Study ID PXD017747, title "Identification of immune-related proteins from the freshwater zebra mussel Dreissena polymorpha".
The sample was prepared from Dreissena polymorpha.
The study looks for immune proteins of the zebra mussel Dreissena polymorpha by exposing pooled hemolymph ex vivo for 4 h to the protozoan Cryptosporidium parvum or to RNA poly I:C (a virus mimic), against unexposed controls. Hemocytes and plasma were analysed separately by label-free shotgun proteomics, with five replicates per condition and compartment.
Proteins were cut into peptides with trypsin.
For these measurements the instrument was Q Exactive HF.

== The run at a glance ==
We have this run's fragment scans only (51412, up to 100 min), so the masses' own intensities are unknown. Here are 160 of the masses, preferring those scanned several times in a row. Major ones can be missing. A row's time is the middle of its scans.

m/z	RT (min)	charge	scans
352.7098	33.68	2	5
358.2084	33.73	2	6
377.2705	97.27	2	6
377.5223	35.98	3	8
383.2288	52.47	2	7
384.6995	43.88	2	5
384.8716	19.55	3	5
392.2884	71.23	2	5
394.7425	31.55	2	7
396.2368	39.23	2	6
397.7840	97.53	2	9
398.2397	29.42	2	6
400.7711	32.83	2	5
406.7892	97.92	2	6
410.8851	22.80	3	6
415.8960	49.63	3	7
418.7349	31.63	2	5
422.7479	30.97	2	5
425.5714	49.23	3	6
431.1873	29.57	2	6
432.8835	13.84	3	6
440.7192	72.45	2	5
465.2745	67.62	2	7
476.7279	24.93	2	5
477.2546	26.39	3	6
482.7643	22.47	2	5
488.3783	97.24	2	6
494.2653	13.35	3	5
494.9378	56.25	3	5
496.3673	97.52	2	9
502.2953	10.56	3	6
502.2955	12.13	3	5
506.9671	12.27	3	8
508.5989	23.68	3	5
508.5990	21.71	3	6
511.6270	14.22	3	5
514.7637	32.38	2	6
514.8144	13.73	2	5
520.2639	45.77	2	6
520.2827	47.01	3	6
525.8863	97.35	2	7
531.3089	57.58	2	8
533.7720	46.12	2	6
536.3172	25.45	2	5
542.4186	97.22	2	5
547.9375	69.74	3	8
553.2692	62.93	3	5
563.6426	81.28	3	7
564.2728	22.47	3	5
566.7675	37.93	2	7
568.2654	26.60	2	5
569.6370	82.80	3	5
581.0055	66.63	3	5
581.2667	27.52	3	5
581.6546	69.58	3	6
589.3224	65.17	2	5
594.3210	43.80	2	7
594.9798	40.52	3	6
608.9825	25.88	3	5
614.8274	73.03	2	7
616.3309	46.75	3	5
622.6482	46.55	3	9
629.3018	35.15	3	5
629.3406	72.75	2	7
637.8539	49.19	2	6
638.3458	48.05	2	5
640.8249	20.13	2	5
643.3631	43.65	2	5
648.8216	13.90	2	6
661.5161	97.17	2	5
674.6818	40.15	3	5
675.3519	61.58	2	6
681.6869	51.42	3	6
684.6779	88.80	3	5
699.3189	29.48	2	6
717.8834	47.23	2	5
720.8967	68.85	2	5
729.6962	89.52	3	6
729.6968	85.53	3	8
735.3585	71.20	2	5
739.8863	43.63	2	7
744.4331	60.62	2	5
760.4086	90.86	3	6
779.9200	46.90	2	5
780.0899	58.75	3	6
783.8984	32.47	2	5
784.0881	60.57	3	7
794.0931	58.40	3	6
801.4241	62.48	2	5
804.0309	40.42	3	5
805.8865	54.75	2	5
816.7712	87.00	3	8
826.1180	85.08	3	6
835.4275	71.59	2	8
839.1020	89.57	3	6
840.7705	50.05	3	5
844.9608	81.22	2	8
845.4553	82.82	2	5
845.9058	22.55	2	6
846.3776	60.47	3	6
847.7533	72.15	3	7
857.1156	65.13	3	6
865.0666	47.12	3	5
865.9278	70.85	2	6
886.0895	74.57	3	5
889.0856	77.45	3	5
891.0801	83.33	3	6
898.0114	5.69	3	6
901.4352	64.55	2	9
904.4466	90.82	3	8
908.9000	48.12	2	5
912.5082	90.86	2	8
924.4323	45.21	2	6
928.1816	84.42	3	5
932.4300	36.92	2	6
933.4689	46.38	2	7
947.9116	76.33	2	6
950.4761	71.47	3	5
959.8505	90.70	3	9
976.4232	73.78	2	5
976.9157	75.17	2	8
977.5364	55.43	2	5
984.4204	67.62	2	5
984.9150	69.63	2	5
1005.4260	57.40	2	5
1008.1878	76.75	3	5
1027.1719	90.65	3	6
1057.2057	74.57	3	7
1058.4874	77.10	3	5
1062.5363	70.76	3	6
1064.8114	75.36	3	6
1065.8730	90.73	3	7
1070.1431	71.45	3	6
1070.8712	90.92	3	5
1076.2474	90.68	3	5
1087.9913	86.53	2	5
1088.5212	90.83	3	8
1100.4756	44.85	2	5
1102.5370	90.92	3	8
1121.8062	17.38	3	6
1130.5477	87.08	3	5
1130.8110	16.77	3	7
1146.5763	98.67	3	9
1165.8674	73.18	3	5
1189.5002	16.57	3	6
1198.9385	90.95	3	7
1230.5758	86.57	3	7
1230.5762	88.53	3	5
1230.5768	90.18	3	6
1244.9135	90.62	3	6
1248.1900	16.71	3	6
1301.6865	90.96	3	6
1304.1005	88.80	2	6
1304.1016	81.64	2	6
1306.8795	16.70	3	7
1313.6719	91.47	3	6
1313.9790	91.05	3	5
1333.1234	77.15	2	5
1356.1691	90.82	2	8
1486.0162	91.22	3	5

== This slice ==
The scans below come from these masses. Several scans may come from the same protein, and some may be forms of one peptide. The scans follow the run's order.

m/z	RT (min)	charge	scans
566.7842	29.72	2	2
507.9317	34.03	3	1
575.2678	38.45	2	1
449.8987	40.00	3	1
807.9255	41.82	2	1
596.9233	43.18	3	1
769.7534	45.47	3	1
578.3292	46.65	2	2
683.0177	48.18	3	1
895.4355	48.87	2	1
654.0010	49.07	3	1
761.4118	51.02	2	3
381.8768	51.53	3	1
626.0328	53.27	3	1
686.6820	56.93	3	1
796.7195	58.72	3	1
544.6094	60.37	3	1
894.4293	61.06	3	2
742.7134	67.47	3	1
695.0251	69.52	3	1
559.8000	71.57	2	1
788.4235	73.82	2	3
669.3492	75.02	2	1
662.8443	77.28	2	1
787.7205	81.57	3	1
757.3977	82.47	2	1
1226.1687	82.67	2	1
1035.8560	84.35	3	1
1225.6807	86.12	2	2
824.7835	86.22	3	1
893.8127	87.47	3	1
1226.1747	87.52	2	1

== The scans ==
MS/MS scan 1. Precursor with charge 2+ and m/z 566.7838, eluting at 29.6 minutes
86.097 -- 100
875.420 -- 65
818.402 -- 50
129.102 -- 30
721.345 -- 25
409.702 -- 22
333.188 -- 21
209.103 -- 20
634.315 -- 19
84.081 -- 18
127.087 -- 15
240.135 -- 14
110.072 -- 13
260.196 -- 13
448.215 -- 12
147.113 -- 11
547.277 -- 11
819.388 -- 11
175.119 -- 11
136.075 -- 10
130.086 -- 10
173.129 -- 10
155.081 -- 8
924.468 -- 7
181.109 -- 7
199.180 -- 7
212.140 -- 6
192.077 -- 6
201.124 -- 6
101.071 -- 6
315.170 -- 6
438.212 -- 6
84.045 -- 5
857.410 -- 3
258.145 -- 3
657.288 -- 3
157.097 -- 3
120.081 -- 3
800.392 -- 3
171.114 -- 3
What each peak is: 175.119 y1; 333.188 y3; 448.215 y4; 547.277 y5; 634.315 y6; 721.345 y7; 818.402 y8; 409.702 y8^2; 875.420 y9; 438.212 y9^2; 258.145 b3; 315.170 b4; 857.410 y9-18; 240.135 b3-18; 127.087 internal-GP-28; 155.081 internal-GP; 171.114 internal-IG; 173.129 internal-SI-28; 201.124 internal-SI; 86.097 immonium L/I
Leading candidate: GSIGPSSVDSAR (prob. 0.99)

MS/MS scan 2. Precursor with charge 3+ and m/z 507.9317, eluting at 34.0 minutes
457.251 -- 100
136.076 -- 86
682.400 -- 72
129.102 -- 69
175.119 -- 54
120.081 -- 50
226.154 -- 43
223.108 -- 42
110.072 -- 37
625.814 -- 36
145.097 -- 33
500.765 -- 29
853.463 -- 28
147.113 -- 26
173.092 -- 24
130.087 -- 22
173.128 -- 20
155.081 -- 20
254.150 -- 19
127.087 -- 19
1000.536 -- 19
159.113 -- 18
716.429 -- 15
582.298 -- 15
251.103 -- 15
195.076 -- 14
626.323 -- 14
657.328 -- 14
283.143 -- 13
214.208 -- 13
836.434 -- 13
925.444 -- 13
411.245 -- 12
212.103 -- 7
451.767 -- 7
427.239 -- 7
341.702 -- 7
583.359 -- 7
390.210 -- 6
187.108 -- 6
What each peak is: 175.119 y1; 457.251 y5; 682.400 y7; 341.702 y7^2; 853.463 y9; 427.239 y9^2; 1000.536 y10; 500.765 y10^2; 582.298 y11^2; 625.814 y12^2; 173.092 b2; 390.210 y8-17^2; 836.434 y9-17; 155.081 b2-18; 254.150 b3-18; 145.097 a2; 159.113 internal-VS-28; 187.108 internal-VS; 212.103 internal-NP; 223.108 internal-SY-28; 226.154 internal-PK; 251.103 internal-SY; 120.081 immonium F; 136.076 immonium Y
Leading candidate: ATVSYFGNPKPGAGR (prob. 0.99)

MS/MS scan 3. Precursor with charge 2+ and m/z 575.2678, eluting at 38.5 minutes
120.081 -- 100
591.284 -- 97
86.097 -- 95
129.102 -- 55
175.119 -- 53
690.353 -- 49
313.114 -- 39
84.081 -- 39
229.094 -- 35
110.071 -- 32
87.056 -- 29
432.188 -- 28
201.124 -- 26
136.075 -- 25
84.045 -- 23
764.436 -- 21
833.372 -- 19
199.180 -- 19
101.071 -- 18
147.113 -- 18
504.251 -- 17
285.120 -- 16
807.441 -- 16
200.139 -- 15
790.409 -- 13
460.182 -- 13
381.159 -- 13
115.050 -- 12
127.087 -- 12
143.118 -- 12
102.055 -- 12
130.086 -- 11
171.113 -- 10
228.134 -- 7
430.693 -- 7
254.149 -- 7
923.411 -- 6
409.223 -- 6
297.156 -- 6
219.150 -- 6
What each peak is: 175.119 y1; 504.251 y4; 591.284 y5; 690.353 y6; 313.114 b4; 460.182 b5; 84.045 a1; 285.120 a4; 432.188 a5; 87.056 immonium N; 101.071 immonium Q; 120.081 immonium F
Leading candidate: [Gln->pyro-Glu]-QSGGFVSNNTR (prob. 0.99)

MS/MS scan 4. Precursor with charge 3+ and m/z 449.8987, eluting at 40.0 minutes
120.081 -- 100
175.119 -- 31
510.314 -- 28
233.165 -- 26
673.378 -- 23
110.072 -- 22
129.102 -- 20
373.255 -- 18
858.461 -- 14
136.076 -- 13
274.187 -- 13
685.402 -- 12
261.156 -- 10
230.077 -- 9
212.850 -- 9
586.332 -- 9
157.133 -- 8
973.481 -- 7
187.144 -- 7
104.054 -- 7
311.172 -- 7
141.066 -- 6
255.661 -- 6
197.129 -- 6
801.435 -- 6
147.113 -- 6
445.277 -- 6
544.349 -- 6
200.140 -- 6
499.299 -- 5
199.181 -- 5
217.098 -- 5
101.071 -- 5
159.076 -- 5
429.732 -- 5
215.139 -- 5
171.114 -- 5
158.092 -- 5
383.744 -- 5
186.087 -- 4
What each peak is: 175.119 y1; 274.187 y2; 373.255 y3; 510.314 y4; 255.661 y4^2; 673.378 y5; 801.435 y6; 858.461 y7; 429.732 y7^2; 973.481 y8; 261.156 b2; 158.092 y1-17; 233.165 a2; 186.087 internal-GQ; 230.077 internal-ND; 101.071 immonium Q; 110.072 immonium H; 120.081 immonium F; 136.076 immonium Y
Leading candidate: LFNDGQYHVVR (prob. 0.99)

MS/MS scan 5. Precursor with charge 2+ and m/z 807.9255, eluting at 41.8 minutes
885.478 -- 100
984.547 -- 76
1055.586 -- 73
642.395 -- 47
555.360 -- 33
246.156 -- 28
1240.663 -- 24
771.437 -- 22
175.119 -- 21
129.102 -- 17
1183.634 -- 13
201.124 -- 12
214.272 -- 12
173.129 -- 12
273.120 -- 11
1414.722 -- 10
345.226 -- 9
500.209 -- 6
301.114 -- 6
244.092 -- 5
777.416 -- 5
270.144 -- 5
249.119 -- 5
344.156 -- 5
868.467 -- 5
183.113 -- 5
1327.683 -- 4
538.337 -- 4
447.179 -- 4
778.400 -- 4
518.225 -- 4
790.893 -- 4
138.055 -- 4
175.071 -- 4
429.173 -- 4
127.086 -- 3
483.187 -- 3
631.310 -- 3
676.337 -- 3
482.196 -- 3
What each peak is: 175.119 y1; 246.156 y2; 345.226 y3; 555.360 y5; 642.395 y6; 771.437 y7; 885.478 y8; 984.547 y9; 1055.586 y10; 1183.634 y11; 1240.663 y12; 1327.683 y13; 1414.722 y14; 201.124 b2; 631.310 b7; 538.337 y5-17; 183.113 b2-18; 270.144 b3-18; 173.129 a2; 175.071 internal-SS; 244.092 internal-NE; 273.120 internal-SGQ; 344.156 internal-SGQA
Leading candidate: ISSSGQAVNESPLVAR (prob. 0.99)

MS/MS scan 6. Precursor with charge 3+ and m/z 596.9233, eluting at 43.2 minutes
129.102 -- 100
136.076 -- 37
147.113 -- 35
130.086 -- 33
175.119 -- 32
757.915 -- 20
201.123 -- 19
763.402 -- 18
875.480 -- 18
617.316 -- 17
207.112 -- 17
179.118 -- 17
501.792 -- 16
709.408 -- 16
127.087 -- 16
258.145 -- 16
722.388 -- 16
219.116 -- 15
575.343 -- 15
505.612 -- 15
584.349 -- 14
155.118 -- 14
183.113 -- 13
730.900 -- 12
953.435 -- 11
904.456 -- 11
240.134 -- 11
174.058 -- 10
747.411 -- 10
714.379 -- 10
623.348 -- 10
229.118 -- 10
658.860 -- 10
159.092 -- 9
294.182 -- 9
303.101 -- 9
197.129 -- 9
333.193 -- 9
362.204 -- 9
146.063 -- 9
What each peak is: no ion series assigned
Leading candidate: no confident match

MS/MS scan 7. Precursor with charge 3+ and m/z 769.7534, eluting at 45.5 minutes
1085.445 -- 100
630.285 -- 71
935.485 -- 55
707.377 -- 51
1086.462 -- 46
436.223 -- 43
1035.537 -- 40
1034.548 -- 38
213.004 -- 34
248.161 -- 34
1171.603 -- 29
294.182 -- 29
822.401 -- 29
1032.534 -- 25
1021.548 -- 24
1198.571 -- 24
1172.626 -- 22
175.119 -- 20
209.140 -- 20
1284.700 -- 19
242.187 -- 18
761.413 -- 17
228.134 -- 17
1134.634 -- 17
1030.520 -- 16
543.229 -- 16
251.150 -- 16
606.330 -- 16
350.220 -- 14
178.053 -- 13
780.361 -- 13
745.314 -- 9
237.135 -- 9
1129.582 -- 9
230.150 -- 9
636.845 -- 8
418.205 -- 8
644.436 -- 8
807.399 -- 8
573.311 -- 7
What each peak is: no ion series assigned
Leading candidate: unassigned
Part of the spectrum fits: IKADKDNHVLHVIDTGIGMTK, 3+, precursor 769.08. Ions: 242.187 b2; 248.161 y2; 436.223 y4; 606.330 y6; 707.377 y7; 822.401 y8; 935.485 y9; 1021.548 b9; 1034.548 y10; 1284.700 y12

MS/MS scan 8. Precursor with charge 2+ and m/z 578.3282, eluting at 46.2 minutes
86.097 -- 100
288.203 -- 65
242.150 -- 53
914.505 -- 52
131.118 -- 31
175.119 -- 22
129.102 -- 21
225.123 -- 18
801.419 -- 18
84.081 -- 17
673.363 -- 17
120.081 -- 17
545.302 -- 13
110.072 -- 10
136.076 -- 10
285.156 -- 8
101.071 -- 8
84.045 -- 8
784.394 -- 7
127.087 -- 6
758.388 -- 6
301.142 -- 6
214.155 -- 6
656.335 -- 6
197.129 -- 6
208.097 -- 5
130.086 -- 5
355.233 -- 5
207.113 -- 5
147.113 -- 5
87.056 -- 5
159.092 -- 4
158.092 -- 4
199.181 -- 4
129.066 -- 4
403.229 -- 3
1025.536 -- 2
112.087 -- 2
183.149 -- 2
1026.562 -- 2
What each peak is: 175.119 y1; 288.203 y2; 403.229 y3; 545.302 y5; 673.363 y6; 801.419 y7; 914.505 y8; 242.150 b2; 355.233 b3; 158.092 y1-17; 656.335 y6-17; 784.394 y7-17; 1025.536 y9-17; 225.123 b2-17; 214.155 a2; 84.045 immonium Q-17; 86.097 immonium L/I; 101.071 immonium Q; 112.087 immonium R-17
Leading candidate: IQLQQAADLR (prob. 0.99)

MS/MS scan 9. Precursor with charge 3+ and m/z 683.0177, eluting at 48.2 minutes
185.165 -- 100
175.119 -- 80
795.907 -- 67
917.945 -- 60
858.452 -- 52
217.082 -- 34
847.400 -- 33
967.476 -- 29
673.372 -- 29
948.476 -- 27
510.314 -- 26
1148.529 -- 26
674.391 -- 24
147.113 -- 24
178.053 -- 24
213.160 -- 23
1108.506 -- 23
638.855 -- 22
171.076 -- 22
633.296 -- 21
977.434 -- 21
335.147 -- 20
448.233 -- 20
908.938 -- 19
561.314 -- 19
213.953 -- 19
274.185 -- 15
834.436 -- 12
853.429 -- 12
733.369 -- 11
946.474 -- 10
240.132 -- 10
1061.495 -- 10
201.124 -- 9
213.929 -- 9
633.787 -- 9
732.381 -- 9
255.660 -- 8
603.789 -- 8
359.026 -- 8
Compared with scan 4, this peptide measures about 699.36 Da heavier. The peaks in common include scan 4's y1, y2, y4, y4^2, y5 and y7.
What each peak is: 175.119 y1; 274.185 y2; 510.314 y4; 255.660 y4^2; 673.372 y5; 858.452 y7; 795.907 y13^2; 853.429 y14^2; 917.945 y15^2; 967.476 y16^2; 213.160 b2; 908.938 y15-18^2; 185.165 a2
Leading candidate: LVEDSRLFNDGQYHVVR (prob. 0.99)

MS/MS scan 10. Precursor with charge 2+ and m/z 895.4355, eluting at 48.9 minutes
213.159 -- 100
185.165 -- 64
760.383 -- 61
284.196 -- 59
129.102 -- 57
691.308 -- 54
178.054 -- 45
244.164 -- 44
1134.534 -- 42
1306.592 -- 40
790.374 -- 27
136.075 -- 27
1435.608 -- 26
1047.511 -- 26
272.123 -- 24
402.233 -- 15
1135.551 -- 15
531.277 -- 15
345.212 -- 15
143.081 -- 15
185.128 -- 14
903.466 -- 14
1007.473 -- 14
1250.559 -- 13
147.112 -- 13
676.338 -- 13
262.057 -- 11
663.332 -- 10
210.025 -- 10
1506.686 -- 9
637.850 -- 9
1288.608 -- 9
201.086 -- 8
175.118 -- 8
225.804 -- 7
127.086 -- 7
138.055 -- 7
What each peak is: 147.112 y1; 244.164 y2; 345.212 y3; 531.277 y5; 691.308 y6; 790.374 y7; 903.466 y8; 1047.511 y10; 1134.534 y11; 1306.592 y13; 1506.686 y15; 213.159 b2; 284.196 b3; 129.102 y1-18; 185.165 a2; 143.081 internal-AA; 185.128 internal-LA; 201.086 internal-AE; 272.123 internal-AAE
Leading candidate: VLAAEGDSGSLVC[Carbamidomethyl]ADTPK (prob. 0.99)

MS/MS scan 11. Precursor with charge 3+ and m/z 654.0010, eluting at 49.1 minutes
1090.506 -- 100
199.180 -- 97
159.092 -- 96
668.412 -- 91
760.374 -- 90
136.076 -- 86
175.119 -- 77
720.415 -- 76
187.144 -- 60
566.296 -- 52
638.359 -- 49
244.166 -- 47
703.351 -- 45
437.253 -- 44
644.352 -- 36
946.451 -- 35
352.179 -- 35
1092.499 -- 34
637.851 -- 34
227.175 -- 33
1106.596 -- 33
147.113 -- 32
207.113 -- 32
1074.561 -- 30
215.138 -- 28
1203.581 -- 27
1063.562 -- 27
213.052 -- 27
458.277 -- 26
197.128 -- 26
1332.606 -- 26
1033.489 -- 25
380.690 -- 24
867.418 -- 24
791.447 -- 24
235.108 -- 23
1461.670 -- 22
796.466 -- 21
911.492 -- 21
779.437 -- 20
What each peak is: 175.119 y1; 437.253 y3; 566.296 y4; 703.351 y5; 352.179 y5^2; 760.374 y6; 380.690 y6^2; 946.451 y7; 1033.489 y8; 1090.506 y9; 1203.581 y10; 1461.670 y12; 867.418 y15^2; 227.175 b2; 199.180 a2; 136.076 immonium Y; 159.092 immonium W
Leading candidate: LLGSKEEIGSWGHEYVR (prob. 0.99)

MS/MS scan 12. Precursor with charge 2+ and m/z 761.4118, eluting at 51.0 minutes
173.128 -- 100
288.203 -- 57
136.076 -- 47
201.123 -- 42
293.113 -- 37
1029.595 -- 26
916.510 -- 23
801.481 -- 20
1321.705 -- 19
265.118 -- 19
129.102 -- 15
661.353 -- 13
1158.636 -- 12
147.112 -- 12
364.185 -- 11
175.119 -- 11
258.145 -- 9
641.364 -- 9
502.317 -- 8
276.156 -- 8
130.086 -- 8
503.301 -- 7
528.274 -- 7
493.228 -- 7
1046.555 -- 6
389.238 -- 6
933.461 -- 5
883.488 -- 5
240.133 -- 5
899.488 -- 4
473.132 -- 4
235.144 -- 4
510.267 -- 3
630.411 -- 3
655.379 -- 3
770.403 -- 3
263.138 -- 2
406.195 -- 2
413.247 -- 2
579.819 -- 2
What each peak is: 147.112 y1; 276.156 y2; 389.238 y3; 502.317 y4; 630.411 y5; 801.481 y7; 916.510 y8; 1029.595 y9; 1158.636 y10; 579.819 y10^2; 1321.705 y11; 661.353 y11^2; 201.123 b2; 364.185 b3; 493.228 b4; 129.102 y1-18; 130.086 y1-17; 258.145 y2-18; 899.488 y8-17; 173.128 a2; 235.144 internal-VY-28; 263.138 internal-VY; 265.118 internal-YE-28; 293.113 internal-YE; 406.195 internal-YEL; 413.247 internal-GNKL; 136.076 immonium Y
Leading candidate: TVYELDGNKLLEK (prob. 0.99)

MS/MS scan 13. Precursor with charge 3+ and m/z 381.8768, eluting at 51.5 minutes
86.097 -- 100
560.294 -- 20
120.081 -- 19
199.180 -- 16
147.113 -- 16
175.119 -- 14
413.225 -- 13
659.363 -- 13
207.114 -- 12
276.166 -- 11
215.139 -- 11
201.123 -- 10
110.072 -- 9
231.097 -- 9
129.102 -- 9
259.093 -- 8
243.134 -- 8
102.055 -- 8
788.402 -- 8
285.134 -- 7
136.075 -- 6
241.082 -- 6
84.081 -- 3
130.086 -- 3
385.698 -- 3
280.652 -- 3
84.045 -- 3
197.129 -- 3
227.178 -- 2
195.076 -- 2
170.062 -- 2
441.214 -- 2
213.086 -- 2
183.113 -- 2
What each peak is: 175.119 y1; 276.166 y2; 413.225 y3; 207.114 y3^2; 560.294 y4; 280.652 y4^2; 659.363 y5; 788.402 y6; 227.178 b2; 385.698 y6-18^2; 199.180 a2; 215.139 internal-LE-28; 231.097 internal-EE-28; 241.082 internal-EE-18; 243.134 internal-LE; 259.093 internal-EE; 285.134 internal-FH; 84.045 immonium E-18; 86.097 immonium L/I; 102.055 immonium E; 110.072 immonium H; 120.081 immonium F
Leading candidate: LLEEVFHTR (prob. 0.99)

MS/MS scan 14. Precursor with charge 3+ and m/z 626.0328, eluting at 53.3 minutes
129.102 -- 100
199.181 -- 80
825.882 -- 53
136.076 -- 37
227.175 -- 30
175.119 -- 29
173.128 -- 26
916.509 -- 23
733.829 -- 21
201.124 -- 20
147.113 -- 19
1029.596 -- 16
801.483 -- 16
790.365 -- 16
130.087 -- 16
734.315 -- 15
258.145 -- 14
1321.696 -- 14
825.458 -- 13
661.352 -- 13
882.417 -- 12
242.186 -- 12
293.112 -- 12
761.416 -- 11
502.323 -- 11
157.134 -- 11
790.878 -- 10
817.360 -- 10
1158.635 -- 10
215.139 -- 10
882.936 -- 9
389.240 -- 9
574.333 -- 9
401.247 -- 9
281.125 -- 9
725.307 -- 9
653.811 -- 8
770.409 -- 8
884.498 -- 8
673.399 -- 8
Against scan 12, this peptide measures about 354.27 Da heavier. The peaks in common include that scan's y3, y4, y7, y8, y9, y10, y11 and y11^2.
What each peak is: 147.113 y1; 389.240 y3; 502.323 y4; 801.483 y7; 401.247 y7^2; 916.509 y8; 1029.596 y9; 1158.635 y10; 1321.696 y11; 661.352 y11^2; 761.416 y13^2; 825.458 y14^2; 227.175 b2; 129.102 y1-18; 130.087 y1-17; 258.145 y2-18; 199.181 a2; 173.128 internal-TV-28; 201.124 internal-TV; 242.186 internal-LK; 293.112 internal-YE; 136.076 immonium Y
Leading candidate: ILKTVYELDGNKLLEK (prob. 0.99)

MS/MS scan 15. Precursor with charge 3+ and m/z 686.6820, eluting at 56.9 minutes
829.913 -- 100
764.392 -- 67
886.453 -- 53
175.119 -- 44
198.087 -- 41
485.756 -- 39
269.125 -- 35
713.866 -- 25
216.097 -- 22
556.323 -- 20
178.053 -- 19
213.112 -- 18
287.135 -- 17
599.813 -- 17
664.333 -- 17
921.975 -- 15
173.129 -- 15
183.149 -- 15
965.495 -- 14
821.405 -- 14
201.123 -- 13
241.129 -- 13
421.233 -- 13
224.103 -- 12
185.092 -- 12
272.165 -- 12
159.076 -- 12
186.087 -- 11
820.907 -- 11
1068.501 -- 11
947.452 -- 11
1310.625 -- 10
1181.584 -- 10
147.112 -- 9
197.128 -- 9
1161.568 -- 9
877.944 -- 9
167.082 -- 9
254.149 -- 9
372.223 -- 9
What each peak is: 175.119 y1; 556.323 y5; 421.233 y7^2; 485.756 y8^2; 599.813 y10^2; 664.333 y11^2; 713.866 y12^2; 764.392 y13^2; 829.913 y14^2; 886.453 y15^2; 921.975 y16^2; 965.495 y17^2; 216.097 b3; 287.135 b4; 1068.501 y9-17; 1181.584 y10-17; 1310.625 y11-17; 820.907 y14-18^2; 821.405 y14-17^2; 877.944 y15-17^2; 198.087 b3-18; 269.125 b4-18; 159.076 internal-AS; 173.129 internal-TV-28; 201.123 internal-TV
Leading candidate: GASALMTVELDEERGPQVR (prob. 0.99)

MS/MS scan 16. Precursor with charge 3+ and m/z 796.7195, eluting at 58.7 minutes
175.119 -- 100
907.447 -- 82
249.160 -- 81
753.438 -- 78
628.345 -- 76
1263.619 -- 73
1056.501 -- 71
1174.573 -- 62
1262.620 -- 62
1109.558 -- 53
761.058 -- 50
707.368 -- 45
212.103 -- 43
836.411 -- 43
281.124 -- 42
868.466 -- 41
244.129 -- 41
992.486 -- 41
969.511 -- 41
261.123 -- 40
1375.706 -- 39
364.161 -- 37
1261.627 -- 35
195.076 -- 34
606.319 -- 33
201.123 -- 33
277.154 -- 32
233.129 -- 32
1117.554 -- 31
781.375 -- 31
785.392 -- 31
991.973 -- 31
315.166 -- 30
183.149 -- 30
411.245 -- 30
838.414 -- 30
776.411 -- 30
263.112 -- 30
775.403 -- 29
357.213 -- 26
What each peak is: 175.119 y1; 606.319 y6; 707.368 y7; 836.411 y8; 907.447 y9; 781.375 y14^2; 991.973 y18^2; 1056.501 y19^2; 277.154 b2; 1117.554 y11-17; 249.160 a2; 244.129 internal-GVS
Leading candidate: YLEGNHLIYEQVAETGVSSTR plus a sodium ion in place of a proton (+21.982 Da), site not determined (prob. 0.40)

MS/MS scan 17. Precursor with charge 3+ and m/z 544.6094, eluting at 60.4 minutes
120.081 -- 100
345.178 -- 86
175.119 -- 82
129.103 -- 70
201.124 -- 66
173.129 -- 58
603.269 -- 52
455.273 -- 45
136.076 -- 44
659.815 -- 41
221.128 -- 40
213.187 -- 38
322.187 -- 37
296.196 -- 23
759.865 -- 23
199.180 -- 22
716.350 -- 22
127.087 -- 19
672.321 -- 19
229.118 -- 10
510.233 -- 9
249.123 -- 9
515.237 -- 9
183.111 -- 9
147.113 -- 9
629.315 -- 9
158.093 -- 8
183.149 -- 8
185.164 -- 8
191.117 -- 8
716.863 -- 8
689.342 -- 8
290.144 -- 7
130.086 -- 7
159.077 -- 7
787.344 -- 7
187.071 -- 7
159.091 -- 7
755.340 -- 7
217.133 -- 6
What each peak is: 175.119 y1; 290.144 y2; 689.342 y5; 345.178 y5^2; 510.233 y8^2; 603.269 y10^2; 659.815 y11^2; 716.350 y12^2; 759.865 y13^2; 201.124 b2; 158.093 y1-17; 672.321 y5-17; 787.344 y6-17; 183.111 b2-18; 296.196 b3-18; 173.129 a2; 159.077 internal-AS; 187.071 internal-DA; 229.118 internal-LD; 515.237 internal-DGWR; 159.091 immonium W
Leading candidate: LSLLDASQDGWRDR (prob. 0.99)

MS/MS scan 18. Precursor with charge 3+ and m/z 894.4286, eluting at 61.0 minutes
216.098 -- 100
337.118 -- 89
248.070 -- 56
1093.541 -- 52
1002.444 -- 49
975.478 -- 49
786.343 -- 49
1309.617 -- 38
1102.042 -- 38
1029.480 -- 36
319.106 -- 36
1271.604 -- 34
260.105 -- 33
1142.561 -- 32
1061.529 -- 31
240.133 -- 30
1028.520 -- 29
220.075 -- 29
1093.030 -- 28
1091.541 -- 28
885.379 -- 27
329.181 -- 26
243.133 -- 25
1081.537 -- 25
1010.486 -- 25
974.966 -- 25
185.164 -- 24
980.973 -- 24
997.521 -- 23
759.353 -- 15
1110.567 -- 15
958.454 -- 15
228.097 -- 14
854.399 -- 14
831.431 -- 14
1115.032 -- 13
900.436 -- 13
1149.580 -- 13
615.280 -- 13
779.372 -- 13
What each peak is: no ion series assigned
Leading candidate: unassigned

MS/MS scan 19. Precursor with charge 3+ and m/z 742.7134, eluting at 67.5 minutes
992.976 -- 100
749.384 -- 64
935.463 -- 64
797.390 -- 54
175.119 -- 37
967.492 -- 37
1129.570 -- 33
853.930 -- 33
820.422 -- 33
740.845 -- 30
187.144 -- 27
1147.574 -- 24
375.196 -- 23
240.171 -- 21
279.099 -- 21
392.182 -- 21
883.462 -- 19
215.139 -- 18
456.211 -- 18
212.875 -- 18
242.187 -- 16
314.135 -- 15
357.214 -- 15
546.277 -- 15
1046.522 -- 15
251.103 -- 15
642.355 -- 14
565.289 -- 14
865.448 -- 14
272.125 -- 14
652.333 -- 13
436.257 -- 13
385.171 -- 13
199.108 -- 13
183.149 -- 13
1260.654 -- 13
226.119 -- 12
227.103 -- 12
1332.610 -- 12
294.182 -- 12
What each peak is: 175.119 y1; 740.845 y11^2; 797.390 y12^2; 853.930 y13^2; 935.463 y14^2; 992.976 y15^2; 242.187 b2; 357.214 b3; 1332.610 y10-17; 392.182 internal-DYL
Leading candidate: IKDYLLMEEEFIRNQER (prob. 0.90)

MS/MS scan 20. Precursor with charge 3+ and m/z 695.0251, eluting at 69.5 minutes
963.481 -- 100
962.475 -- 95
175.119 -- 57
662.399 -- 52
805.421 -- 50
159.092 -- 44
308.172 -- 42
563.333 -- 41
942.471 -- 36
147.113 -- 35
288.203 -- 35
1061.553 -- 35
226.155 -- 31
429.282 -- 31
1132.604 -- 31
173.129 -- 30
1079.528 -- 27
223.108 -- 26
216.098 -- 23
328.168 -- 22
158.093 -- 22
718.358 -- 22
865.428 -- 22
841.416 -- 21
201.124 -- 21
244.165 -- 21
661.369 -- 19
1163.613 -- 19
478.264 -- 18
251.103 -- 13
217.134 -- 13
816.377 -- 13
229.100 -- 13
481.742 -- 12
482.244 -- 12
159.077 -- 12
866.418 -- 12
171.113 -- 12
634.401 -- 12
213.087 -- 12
What each peak is: 147.113 y1; 478.264 y4; 805.421 y7; 308.172 b3; 563.333 b6; 662.399 b7; 1163.613 b12; 634.401 a7; 328.168 internal-PMV
Leading candidate: VHAVVGVLGDDTDPMVTVMK (prob. 0.90)
Probable co-eluting peptide: QETYSYFSLPFC[Carbamidomethyl]EGPKK, 3+, precursor 694.33. Ions: 429.282 y4; 718.358 y6; 865.428 y7; 962.475 y8

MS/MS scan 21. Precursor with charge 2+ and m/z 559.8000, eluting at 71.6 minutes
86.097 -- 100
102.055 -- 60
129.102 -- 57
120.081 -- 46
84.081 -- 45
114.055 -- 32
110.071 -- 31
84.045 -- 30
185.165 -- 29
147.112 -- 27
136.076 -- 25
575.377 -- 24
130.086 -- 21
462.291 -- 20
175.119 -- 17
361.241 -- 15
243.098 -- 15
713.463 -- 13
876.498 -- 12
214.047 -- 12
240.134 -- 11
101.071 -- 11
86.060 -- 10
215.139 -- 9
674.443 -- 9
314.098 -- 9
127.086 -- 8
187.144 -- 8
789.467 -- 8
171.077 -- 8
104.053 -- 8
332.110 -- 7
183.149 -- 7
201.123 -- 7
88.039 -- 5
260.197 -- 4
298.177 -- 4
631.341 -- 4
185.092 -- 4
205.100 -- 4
What each peak is: 147.112 y1; 260.197 y2; 361.241 y3; 462.291 y4; 575.377 y5; 674.443 y6; 789.467 y7; 876.498 y8; 114.055 b1; 243.098 b2; 129.102 y1-18; 130.086 y1-17; 86.060 a1; 314.098 internal-ESD-18; 332.110 internal-ESD; 84.045 immonium E-18; 84.081 immonium K-17; 86.097 immonium L/I; 88.039 immonium D; 102.055 immonium E
Leading candidate: [Acetyl]-AESDVLTTLK (prob. 0.99)

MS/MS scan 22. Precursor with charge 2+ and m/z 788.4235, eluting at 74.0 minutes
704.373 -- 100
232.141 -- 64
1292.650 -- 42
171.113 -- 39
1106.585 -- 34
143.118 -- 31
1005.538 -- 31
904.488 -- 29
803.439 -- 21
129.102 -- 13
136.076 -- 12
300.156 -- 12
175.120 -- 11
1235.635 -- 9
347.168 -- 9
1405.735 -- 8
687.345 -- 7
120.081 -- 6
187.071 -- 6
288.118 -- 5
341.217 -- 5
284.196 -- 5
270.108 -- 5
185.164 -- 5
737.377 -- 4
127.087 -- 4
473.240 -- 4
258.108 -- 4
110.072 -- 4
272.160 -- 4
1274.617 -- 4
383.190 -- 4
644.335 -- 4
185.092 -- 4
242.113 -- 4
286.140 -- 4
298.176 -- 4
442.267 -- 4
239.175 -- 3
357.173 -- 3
What each peak is: 175.120 y1; 232.141 y2; 347.168 y3; 704.373 y6; 803.439 y7; 904.488 y8; 1005.538 y9; 1106.585 y10; 1235.635 y11; 1292.650 y12; 1405.735 y13; 171.113 b2; 284.196 b3; 341.217 b4; 687.345 y6-17; 143.118 a2; 187.071 internal-GE; 270.108 internal-GET-18; 286.140 internal-LDG; 288.118 internal-GET; 298.176 internal-TVP; 300.156 internal-IGE; 473.240 internal-PFLD; 120.081 immonium F
Leading candidate: AVIGETTTVPFLDGR (prob. 0.99)

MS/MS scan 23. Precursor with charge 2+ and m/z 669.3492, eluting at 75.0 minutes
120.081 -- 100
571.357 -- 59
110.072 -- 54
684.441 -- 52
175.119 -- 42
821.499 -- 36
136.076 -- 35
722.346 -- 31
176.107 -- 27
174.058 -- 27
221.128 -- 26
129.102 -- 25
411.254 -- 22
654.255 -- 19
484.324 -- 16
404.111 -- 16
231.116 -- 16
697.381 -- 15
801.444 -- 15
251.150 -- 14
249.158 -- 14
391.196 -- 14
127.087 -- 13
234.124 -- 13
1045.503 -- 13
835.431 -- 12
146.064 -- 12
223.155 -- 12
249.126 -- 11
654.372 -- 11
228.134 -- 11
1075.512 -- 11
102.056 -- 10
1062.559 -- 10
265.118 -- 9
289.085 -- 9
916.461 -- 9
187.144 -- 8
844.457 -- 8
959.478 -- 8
What each peak is: 175.119 y1; 484.324 y4; 571.357 y5; 684.441 y6; 821.499 y7; 411.254 y7^2; 174.058 b1; 289.085 b2; 404.111 b3; 654.255 b5; 146.064 a1; 223.155 internal-LH-28; 251.150 internal-LH; 110.072 immonium H
Leading candidate: [Acetyl]-MDDLHISPVLR (prob. 0.99)

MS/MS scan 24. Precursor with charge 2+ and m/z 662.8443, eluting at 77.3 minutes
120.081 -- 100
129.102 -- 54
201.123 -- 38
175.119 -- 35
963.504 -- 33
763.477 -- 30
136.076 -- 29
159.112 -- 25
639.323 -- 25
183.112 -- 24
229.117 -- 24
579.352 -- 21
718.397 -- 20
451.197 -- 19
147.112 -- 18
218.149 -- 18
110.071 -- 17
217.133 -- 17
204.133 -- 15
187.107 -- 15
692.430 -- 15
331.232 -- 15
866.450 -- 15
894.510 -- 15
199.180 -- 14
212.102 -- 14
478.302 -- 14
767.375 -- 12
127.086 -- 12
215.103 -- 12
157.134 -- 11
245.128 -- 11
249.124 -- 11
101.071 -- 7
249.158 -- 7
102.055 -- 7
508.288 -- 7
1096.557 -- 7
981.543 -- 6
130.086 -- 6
What each peak is: 147.112 y1; 218.149 y2; 331.232 y3; 478.302 y4; 579.352 y5; 692.430 y6; 763.477 y7; 894.510 y8; 981.543 y9; 1096.557 y10; 229.117 b2; 129.102 y1-18; 130.086 y1-17; 201.123 a2; 249.124 internal-TF; 120.081 immonium F
Leading candidate: LDDSMAITFLAK (prob. 0.99)

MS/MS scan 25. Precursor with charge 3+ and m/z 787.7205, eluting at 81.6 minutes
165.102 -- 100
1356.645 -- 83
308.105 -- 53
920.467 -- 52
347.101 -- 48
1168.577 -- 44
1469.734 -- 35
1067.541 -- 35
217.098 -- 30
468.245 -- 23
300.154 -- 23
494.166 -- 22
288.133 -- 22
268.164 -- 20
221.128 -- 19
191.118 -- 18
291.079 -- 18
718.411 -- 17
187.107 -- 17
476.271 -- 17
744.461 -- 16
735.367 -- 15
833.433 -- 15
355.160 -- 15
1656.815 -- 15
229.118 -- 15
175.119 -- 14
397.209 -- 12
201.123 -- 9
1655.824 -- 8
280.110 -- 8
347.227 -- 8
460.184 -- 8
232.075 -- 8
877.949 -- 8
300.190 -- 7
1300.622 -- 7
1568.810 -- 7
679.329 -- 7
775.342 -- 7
What each peak is: 347.227 y3; 476.271 y4; 718.411 y6; 833.433 y7; 920.467 y8; 1067.541 y9; 1168.577 y10; 1356.645 y12; 1469.734 y13; 735.367 y13^2; 1568.810 y14; 1655.824 y15; 877.949 y16^2; 308.105 b2; 494.166 b4; 775.342 b7-18; 280.110 a2; 187.107 internal-VS; 201.123 internal-SL; 229.118 internal-DI; 232.075 internal-C[Carbamidomethyl]A; 300.154 internal-ADI; 300.190 internal-IVS; 347.101 internal-C[Carbamidomethyl]AD; 460.184 internal-C[Carbamidomethyl]ADI; 1656.815 y15 iso1
Leading candidate: FC[Carbamidomethyl]ADIVSVLGMTFSDNKESLK (prob. 0.99)

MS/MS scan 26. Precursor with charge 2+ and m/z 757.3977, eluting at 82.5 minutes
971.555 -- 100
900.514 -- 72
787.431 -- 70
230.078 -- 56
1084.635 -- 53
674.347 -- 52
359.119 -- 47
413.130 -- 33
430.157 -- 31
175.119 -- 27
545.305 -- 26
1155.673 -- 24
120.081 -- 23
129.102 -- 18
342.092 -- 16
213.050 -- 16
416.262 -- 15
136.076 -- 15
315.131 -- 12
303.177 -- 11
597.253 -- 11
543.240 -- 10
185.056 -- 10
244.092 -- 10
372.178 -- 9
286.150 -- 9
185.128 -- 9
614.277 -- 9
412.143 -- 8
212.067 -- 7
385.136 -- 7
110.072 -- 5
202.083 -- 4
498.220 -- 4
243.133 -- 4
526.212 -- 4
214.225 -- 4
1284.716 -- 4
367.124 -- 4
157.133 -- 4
What each peak is: 175.119 y1; 303.177 y2; 416.262 y3; 545.305 y4; 674.347 y5; 787.431 y6; 900.514 y7; 971.555 y8; 1084.635 y9; 1155.673 y10; 1284.716 y11; 230.078 b2; 359.119 b3; 430.157 b4; 543.240 b5; 614.277 b6; 286.150 y2-17; 212.067 b2-18; 213.050 b2-17; 342.092 b3-17; 412.143 b4-18; 413.130 b4-17; 526.212 b5-17; 597.253 b6-17; 202.083 a2; 157.133 internal-AL-28; 185.128 internal-AL; 243.133 internal-IE; 244.092 internal-NE; 315.131 internal-NEA; 372.178 internal-IEE
Leading candidate: DNEALALIEEIQR (prob. 0.99)

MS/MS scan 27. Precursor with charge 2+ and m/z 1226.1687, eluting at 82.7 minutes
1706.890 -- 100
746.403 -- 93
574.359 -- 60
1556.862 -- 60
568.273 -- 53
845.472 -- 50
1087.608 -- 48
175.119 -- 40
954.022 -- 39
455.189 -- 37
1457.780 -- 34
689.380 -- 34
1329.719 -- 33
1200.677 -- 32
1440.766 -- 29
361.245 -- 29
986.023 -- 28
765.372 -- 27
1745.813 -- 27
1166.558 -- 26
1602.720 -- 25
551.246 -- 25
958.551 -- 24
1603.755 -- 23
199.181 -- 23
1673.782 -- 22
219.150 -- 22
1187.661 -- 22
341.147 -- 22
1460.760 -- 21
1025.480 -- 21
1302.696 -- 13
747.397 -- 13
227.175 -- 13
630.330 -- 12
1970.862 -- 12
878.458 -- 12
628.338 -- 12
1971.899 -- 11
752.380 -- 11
What each peak is: 361.245 y3; 574.359 y5; 689.380 y6; 746.403 y7; 845.472 y8; 958.551 y9; 1087.608 y10; 1200.677 y11; 1329.719 y12; 1457.780 y13; 1556.862 y14; 227.175 b2; 1440.766 y13-17; 765.372 b7-17; 878.458 b8-17; 199.181 a2; 341.147 internal-PEN; 455.189 internal-PENN; 568.273 internal-PENNI
Leading candidate: LLTPENNIVQEIEIVGN[Deamidated]NVTLK (prob. 0.95)

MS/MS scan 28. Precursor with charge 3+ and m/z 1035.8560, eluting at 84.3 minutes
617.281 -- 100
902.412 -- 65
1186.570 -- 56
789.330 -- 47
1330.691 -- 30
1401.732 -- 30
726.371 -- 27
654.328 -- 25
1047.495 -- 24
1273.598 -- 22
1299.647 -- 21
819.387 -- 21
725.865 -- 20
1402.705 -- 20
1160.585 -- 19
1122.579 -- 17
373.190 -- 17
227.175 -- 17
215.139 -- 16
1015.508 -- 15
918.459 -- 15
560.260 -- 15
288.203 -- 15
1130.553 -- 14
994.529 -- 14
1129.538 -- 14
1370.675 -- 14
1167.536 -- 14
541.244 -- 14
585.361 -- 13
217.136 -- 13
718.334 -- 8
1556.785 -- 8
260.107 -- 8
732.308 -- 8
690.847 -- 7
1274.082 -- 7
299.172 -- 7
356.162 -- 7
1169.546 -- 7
What each peak is: 560.260 y4; 617.281 y5; 732.308 y6; 789.330 y7; 902.412 y8; 1015.508 y9; 1129.538 y10; 1186.570 y11; 1299.647 y12; 1370.675 y13; 227.175 b2; 994.529 b9; 1122.579 b10; 1169.546 y11-17; 299.172 internal-QAV
Leading candidate: LLNSPQQNVQEQAVWALGNIIGDGPQC[Carbamidomethyl]R (prob. 0.99)

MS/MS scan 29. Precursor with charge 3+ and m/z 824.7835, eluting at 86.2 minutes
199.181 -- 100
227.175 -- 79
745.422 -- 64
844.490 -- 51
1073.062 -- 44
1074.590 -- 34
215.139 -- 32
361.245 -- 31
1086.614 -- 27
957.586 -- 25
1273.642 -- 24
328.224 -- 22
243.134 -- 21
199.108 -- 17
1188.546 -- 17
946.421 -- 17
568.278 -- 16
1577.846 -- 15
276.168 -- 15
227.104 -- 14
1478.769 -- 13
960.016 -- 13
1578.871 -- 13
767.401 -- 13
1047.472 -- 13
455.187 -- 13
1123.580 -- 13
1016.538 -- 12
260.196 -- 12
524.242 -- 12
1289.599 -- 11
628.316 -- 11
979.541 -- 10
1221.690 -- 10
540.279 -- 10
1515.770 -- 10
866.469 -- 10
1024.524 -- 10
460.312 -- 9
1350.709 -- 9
Compared with scan 27, the neutral mass is about 21.01 Da heavier. The peaks in common include scan 27's b2 and y3. Shifted by that mass: scan 27's y12 to 1350.709, y13 to 1478.769, y14 to 1577.846.
What each peak is: 260.196 y2; 361.245 y3; 460.312 y4; 745.422 y7; 844.490 y8; 957.586 y9; 1086.614 y10; 1350.709 y12; 1478.769 y13; 1577.846 y14; 960.016 y17^2; 1024.524 y18^2; 1073.062 y19^2; 1123.580 y20^2; 227.175 b2; 328.224 b3; 1273.642 b11; 1515.770 b13; 199.181 a2; 199.108 internal-TP; 215.139 internal-LT; 227.104 internal-PE; 243.134 internal-IE; 455.187 internal-PENN
Leading candidate: LLTPENNIVQEIEIVGNNVTLK plus a sodium ion in place of a proton (+21.982 Da), site not determined (prob. 0.90)

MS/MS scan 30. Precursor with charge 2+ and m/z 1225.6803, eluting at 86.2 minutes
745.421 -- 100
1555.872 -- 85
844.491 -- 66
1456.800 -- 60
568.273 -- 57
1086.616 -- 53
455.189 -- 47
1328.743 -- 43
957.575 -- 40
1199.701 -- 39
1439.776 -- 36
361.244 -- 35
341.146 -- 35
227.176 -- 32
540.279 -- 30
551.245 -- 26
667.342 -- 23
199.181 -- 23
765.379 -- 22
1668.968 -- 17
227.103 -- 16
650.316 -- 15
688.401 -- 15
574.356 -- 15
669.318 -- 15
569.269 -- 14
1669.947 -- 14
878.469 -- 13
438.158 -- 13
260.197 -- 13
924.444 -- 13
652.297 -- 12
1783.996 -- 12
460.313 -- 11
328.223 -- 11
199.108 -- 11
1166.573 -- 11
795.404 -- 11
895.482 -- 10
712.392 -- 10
Compared with scan 27, this peptide measures about 0.98 Da lighter. Recurring here: that scan's b2, y3 and y5. Moved by the same mass: that scan's y6 to 688.401, y7 to 745.421, y8 to 844.491, y9 to 957.575, y10 to 1086.616.
What each peak is: 260.197 y2; 361.244 y3; 460.313 y4; 574.356 y5; 688.401 y6; 745.421 y7; 844.491 y8; 957.575 y9; 1086.616 y10; 1199.701 y11; 1328.743 y12; 1456.800 y13; 1555.872 y14; 1668.968 y15; 227.176 b2; 328.223 b3; 895.482 b8; 1439.776 y13-17; 765.379 b7-17; 878.469 b8-17; 199.181 a2; 199.108 internal-TP; 227.103 internal-PE; 341.146 internal-PEN; 455.189 internal-PENN; 568.273 internal-PENNI; 667.342 internal-PENNIV
Leading candidate: LLTPENNIVQEIEIVGNNVTLK (prob. 0.99)

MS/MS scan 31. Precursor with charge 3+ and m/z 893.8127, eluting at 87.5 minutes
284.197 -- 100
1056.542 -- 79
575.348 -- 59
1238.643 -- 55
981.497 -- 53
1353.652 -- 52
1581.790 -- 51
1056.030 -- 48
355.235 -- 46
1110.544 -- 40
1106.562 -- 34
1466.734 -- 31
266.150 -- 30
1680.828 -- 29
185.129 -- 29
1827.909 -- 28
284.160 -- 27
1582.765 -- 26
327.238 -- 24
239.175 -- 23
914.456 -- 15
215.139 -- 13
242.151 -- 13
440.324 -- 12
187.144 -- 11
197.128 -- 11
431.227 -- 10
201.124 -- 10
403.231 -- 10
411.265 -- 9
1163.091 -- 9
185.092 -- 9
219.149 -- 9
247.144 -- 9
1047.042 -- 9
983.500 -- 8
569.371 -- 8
What each peak is: 575.348 y5; 981.497 y9; 1110.544 y10; 1238.643 y11; 1353.652 y12; 1466.734 y13; 1581.790 y14; 1680.828 y15; 1827.909 y16; 914.456 y16^2; 1056.030 y19^2; 1106.562 y20^2; 1163.091 y21^2; 284.197 b3; 355.235 b4; 569.371 b6; 1047.042 y19-18^2; 327.238 a4; 185.092 internal-PS; 185.129 internal-LA; 187.144 internal-LT-28; 197.128 internal-LT-18; 201.124 internal-SL; 215.139 internal-LT; 219.149 internal-VF-28; 247.144 internal-VF; 266.150 internal-PSV-18; 284.160 internal-PSV; 431.227 internal-PSVF
Leading candidate: GLLALTPSVFVDLDKESGFDSLLSR (prob. 0.99)

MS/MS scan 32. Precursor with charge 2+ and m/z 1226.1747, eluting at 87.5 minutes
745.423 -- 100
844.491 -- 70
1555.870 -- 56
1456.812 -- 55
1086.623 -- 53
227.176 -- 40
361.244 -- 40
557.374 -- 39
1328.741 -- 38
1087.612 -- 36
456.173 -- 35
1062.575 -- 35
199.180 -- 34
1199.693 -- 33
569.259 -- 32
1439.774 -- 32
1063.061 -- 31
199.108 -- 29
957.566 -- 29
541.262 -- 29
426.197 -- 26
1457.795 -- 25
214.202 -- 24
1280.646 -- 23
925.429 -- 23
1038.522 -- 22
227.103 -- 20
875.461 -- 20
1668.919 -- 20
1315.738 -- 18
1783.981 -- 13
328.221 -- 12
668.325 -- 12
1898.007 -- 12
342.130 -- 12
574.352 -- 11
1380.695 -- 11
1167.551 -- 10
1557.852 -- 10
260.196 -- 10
The same precursor as scan 27, but 5 min later. A modification may sit on another residue here, which would move the fragments between the two sites. Shared peaks include scan 27's b2, y3 and y5.
What each peak is: 260.196 y2; 361.244 y3; 574.352 y5; 745.423 y7; 844.491 y8; 957.566 y9; 1086.623 y10; 1199.693 y11; 1328.741 y12; 1456.812 y13; 1555.870 y14; 1783.981 y16; 1898.007 y17; 1062.575 y19^2; 227.176 b2; 328.221 b3; 1439.774 y13-17; 199.180 a2; 199.108 internal-TP; 227.103 internal-PE; 456.173 internal-PENN[Deamidated]; 569.259 internal-PENN[Deamidated]I; 668.325 internal-PENN[Deamidated]IV
Leading candidate: LLTPENN[Deamidated]IVQEIEIVGNNVTLK (prob. 0.85) or LLTPEN[Deamidated]NIVQEIEIVGNNVTLK (prob. 0.10)
The fragments leave the site open.

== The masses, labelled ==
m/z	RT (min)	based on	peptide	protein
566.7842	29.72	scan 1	GSIGPSSVDSAR	RPN1 N-terminal domain-containing protein (A0A9D4S0V8)
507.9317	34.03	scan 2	ATVSYFGNPKPGAGR	Guanine nucleotide exchange factor VAV2 (A0A9D4F6F7)
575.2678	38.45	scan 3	[Gln->pyro-Glu]-QSGGFVSNNTR	Uncharacterized protein (A0A9D3Y3I4)
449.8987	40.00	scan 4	LFNDGQYHVVR	Laminin G domain-containing protein (A0A9D4I9K3)
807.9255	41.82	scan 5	ISSSGQAVNESPLVAR	HP domain-containing protein (A0A9D4DGE7)
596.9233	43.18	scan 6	not assigned	-
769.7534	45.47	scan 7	not assigned	-
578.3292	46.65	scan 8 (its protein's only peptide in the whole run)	IQLQQAADLR	Integrin alpha-2 domain-containing protein (A0A9D3Y583) (rests on one peptide)
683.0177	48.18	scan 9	LVEDSRLFNDGQYHVVR	Laminin G domain-containing protein (A0A9D4I9K3)
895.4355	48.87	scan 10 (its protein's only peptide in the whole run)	VLAAEGDSGSLVC[Carbamidomethyl]ADTPK	Uncharacterized protein (A0A9D3Z3W9) (rests on one peptide)
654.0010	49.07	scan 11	LLGSKEEIGSWGHEYVR	RPN1 N-terminal domain-containing protein (A0A9D4S0V8)
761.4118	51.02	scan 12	TVYELDGNKLLEK	Uncharacterized protein (A0A9D3Y3I4)
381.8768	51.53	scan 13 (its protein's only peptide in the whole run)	LLEEVFHTR	Uncharacterized protein (A0A9D4GJ52) (rests on one peptide)
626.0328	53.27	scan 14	ILKTVYELDGNKLLEK	Uncharacterized protein (A0A9D3Y3I4)
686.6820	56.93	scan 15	GASALMTVELDEERGPQVR	HP domain-containing protein (A0A9D4DGE7)
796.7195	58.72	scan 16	YLEGNHLIYEQVAETGVSSTR and a sodium ion in place of a proton (+21.982 Da), position not fixed by the fragments (only a guess)	Uncharacterized protein (A0A9D3Y3I4), if the peptide is right
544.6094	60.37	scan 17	LSLLDASQDGWRDR	HP domain-containing protein (A0A9D4DGE7)
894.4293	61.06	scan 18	not assigned	-
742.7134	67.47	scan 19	IKDYLLMEEEFIRNQER	AAA+ ATPase domain-containing protein (A0A9D3Z281)
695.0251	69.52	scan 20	VHAVVGVLGDDTDPMVTVMK	AAA+ ATPase domain-containing protein (A0A9D3Z281)
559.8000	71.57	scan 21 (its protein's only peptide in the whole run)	[Acetyl]-AESDVLTTLK	Rab18 (A0A9D3YDT4) (rests on one peptide)
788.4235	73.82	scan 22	AVIGETTTVPFLDGR	Uncharacterized protein (A0A9D3Y3I4)
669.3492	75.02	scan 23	[Acetyl]-MDDLHISPVLR	HP domain-containing protein (A0A9D4DGE7)
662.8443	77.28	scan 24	LDDSMAITFLAK	Guanine nucleotide exchange factor VAV2 (A0A9D4F6F7)
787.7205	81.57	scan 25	FC[Carbamidomethyl]ADIVSVLGMTFSDNKESLK	RPN1 N-terminal domain-containing protein (A0A9D4S0V8)
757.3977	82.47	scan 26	DNEALALIEEIQR	Guanine nucleotide exchange factor VAV2 (A0A9D4F6F7)
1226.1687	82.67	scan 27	LLTPENNIVQEIEIVGN[Deamidated]NVTLK	Uncharacterized protein (A0A9D3Y3I4)
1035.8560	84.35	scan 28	LLNSPQQNVQEQAVWALGNIIGDGPQC[Carbamidomethyl]R	Importin subunit alpha (A0A9D4FXX3)
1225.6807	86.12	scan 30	LLTPENNIVQEIEIVGNNVTLK	Uncharacterized protein (A0A9D3Y3I4)
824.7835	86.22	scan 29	LLTPENNIVQEIEIVGNNVTLK with a sodium ion in place of a proton (+21.982 Da) (unlocalised)	Uncharacterized protein (A0A9D3Y3I4)
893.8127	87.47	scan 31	GLLALTPSVFVDLDKESGFDSLLSR	STING ligand-binding domain-containing protein (A0A9D4FTH1)
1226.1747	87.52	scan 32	LLTPENN[Deamidated]IVQEIEIVGNNVTLK (site uncertain)	Uncharacterized protein (A0A9D3Y3I4)

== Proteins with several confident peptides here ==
- Scans 1, 11 and 25: 3 peptides of RPN1 N-terminal domain-containing protein (DPMN_010339, A0A9D4S0V8). These scans cover residues 103-123, 126-142 and 340-351 of its 665 residues.
- Scans 2, 24 and 26: 3 peptides of Guanine nucleotide exchange factor VAV2 (DPMN_146761, A0A9D4F6F7). These scans cover residues 264-276, 371-382 and 468-482 of its 564 residues.
- Scans 3, 12, 14, 22, 27, 29, 30 and 32: 5 peptides of Uncharacterized protein (DPMN_194090, A0A9D3Y3I4). These scans cover residues 39-60 and 72-113 of its 139 residues. Scan 16 may belong here too.
- Scans 4 and 9: 2 peptides of Laminin G domain-containing protein (DPMN_186673, A0A9D4I9K3). These scans cover residues 273-289 of its 505 residues.
- Scans 5, 15, 17 and 23: 4 peptides of HP domain-containing protein (DPMN_182050, A0A9D4DGE7). These scans cover residues 1-11, 148-161, 176-191 and 753-771 of its 1146 residues.
- Scans 19 and 20: 2 peptides of AAA+ ATPase domain-containing protein (DPMN_071400, A0A9D3Z281). These scans cover residues 68-84 and 156-175 of its 326 residues.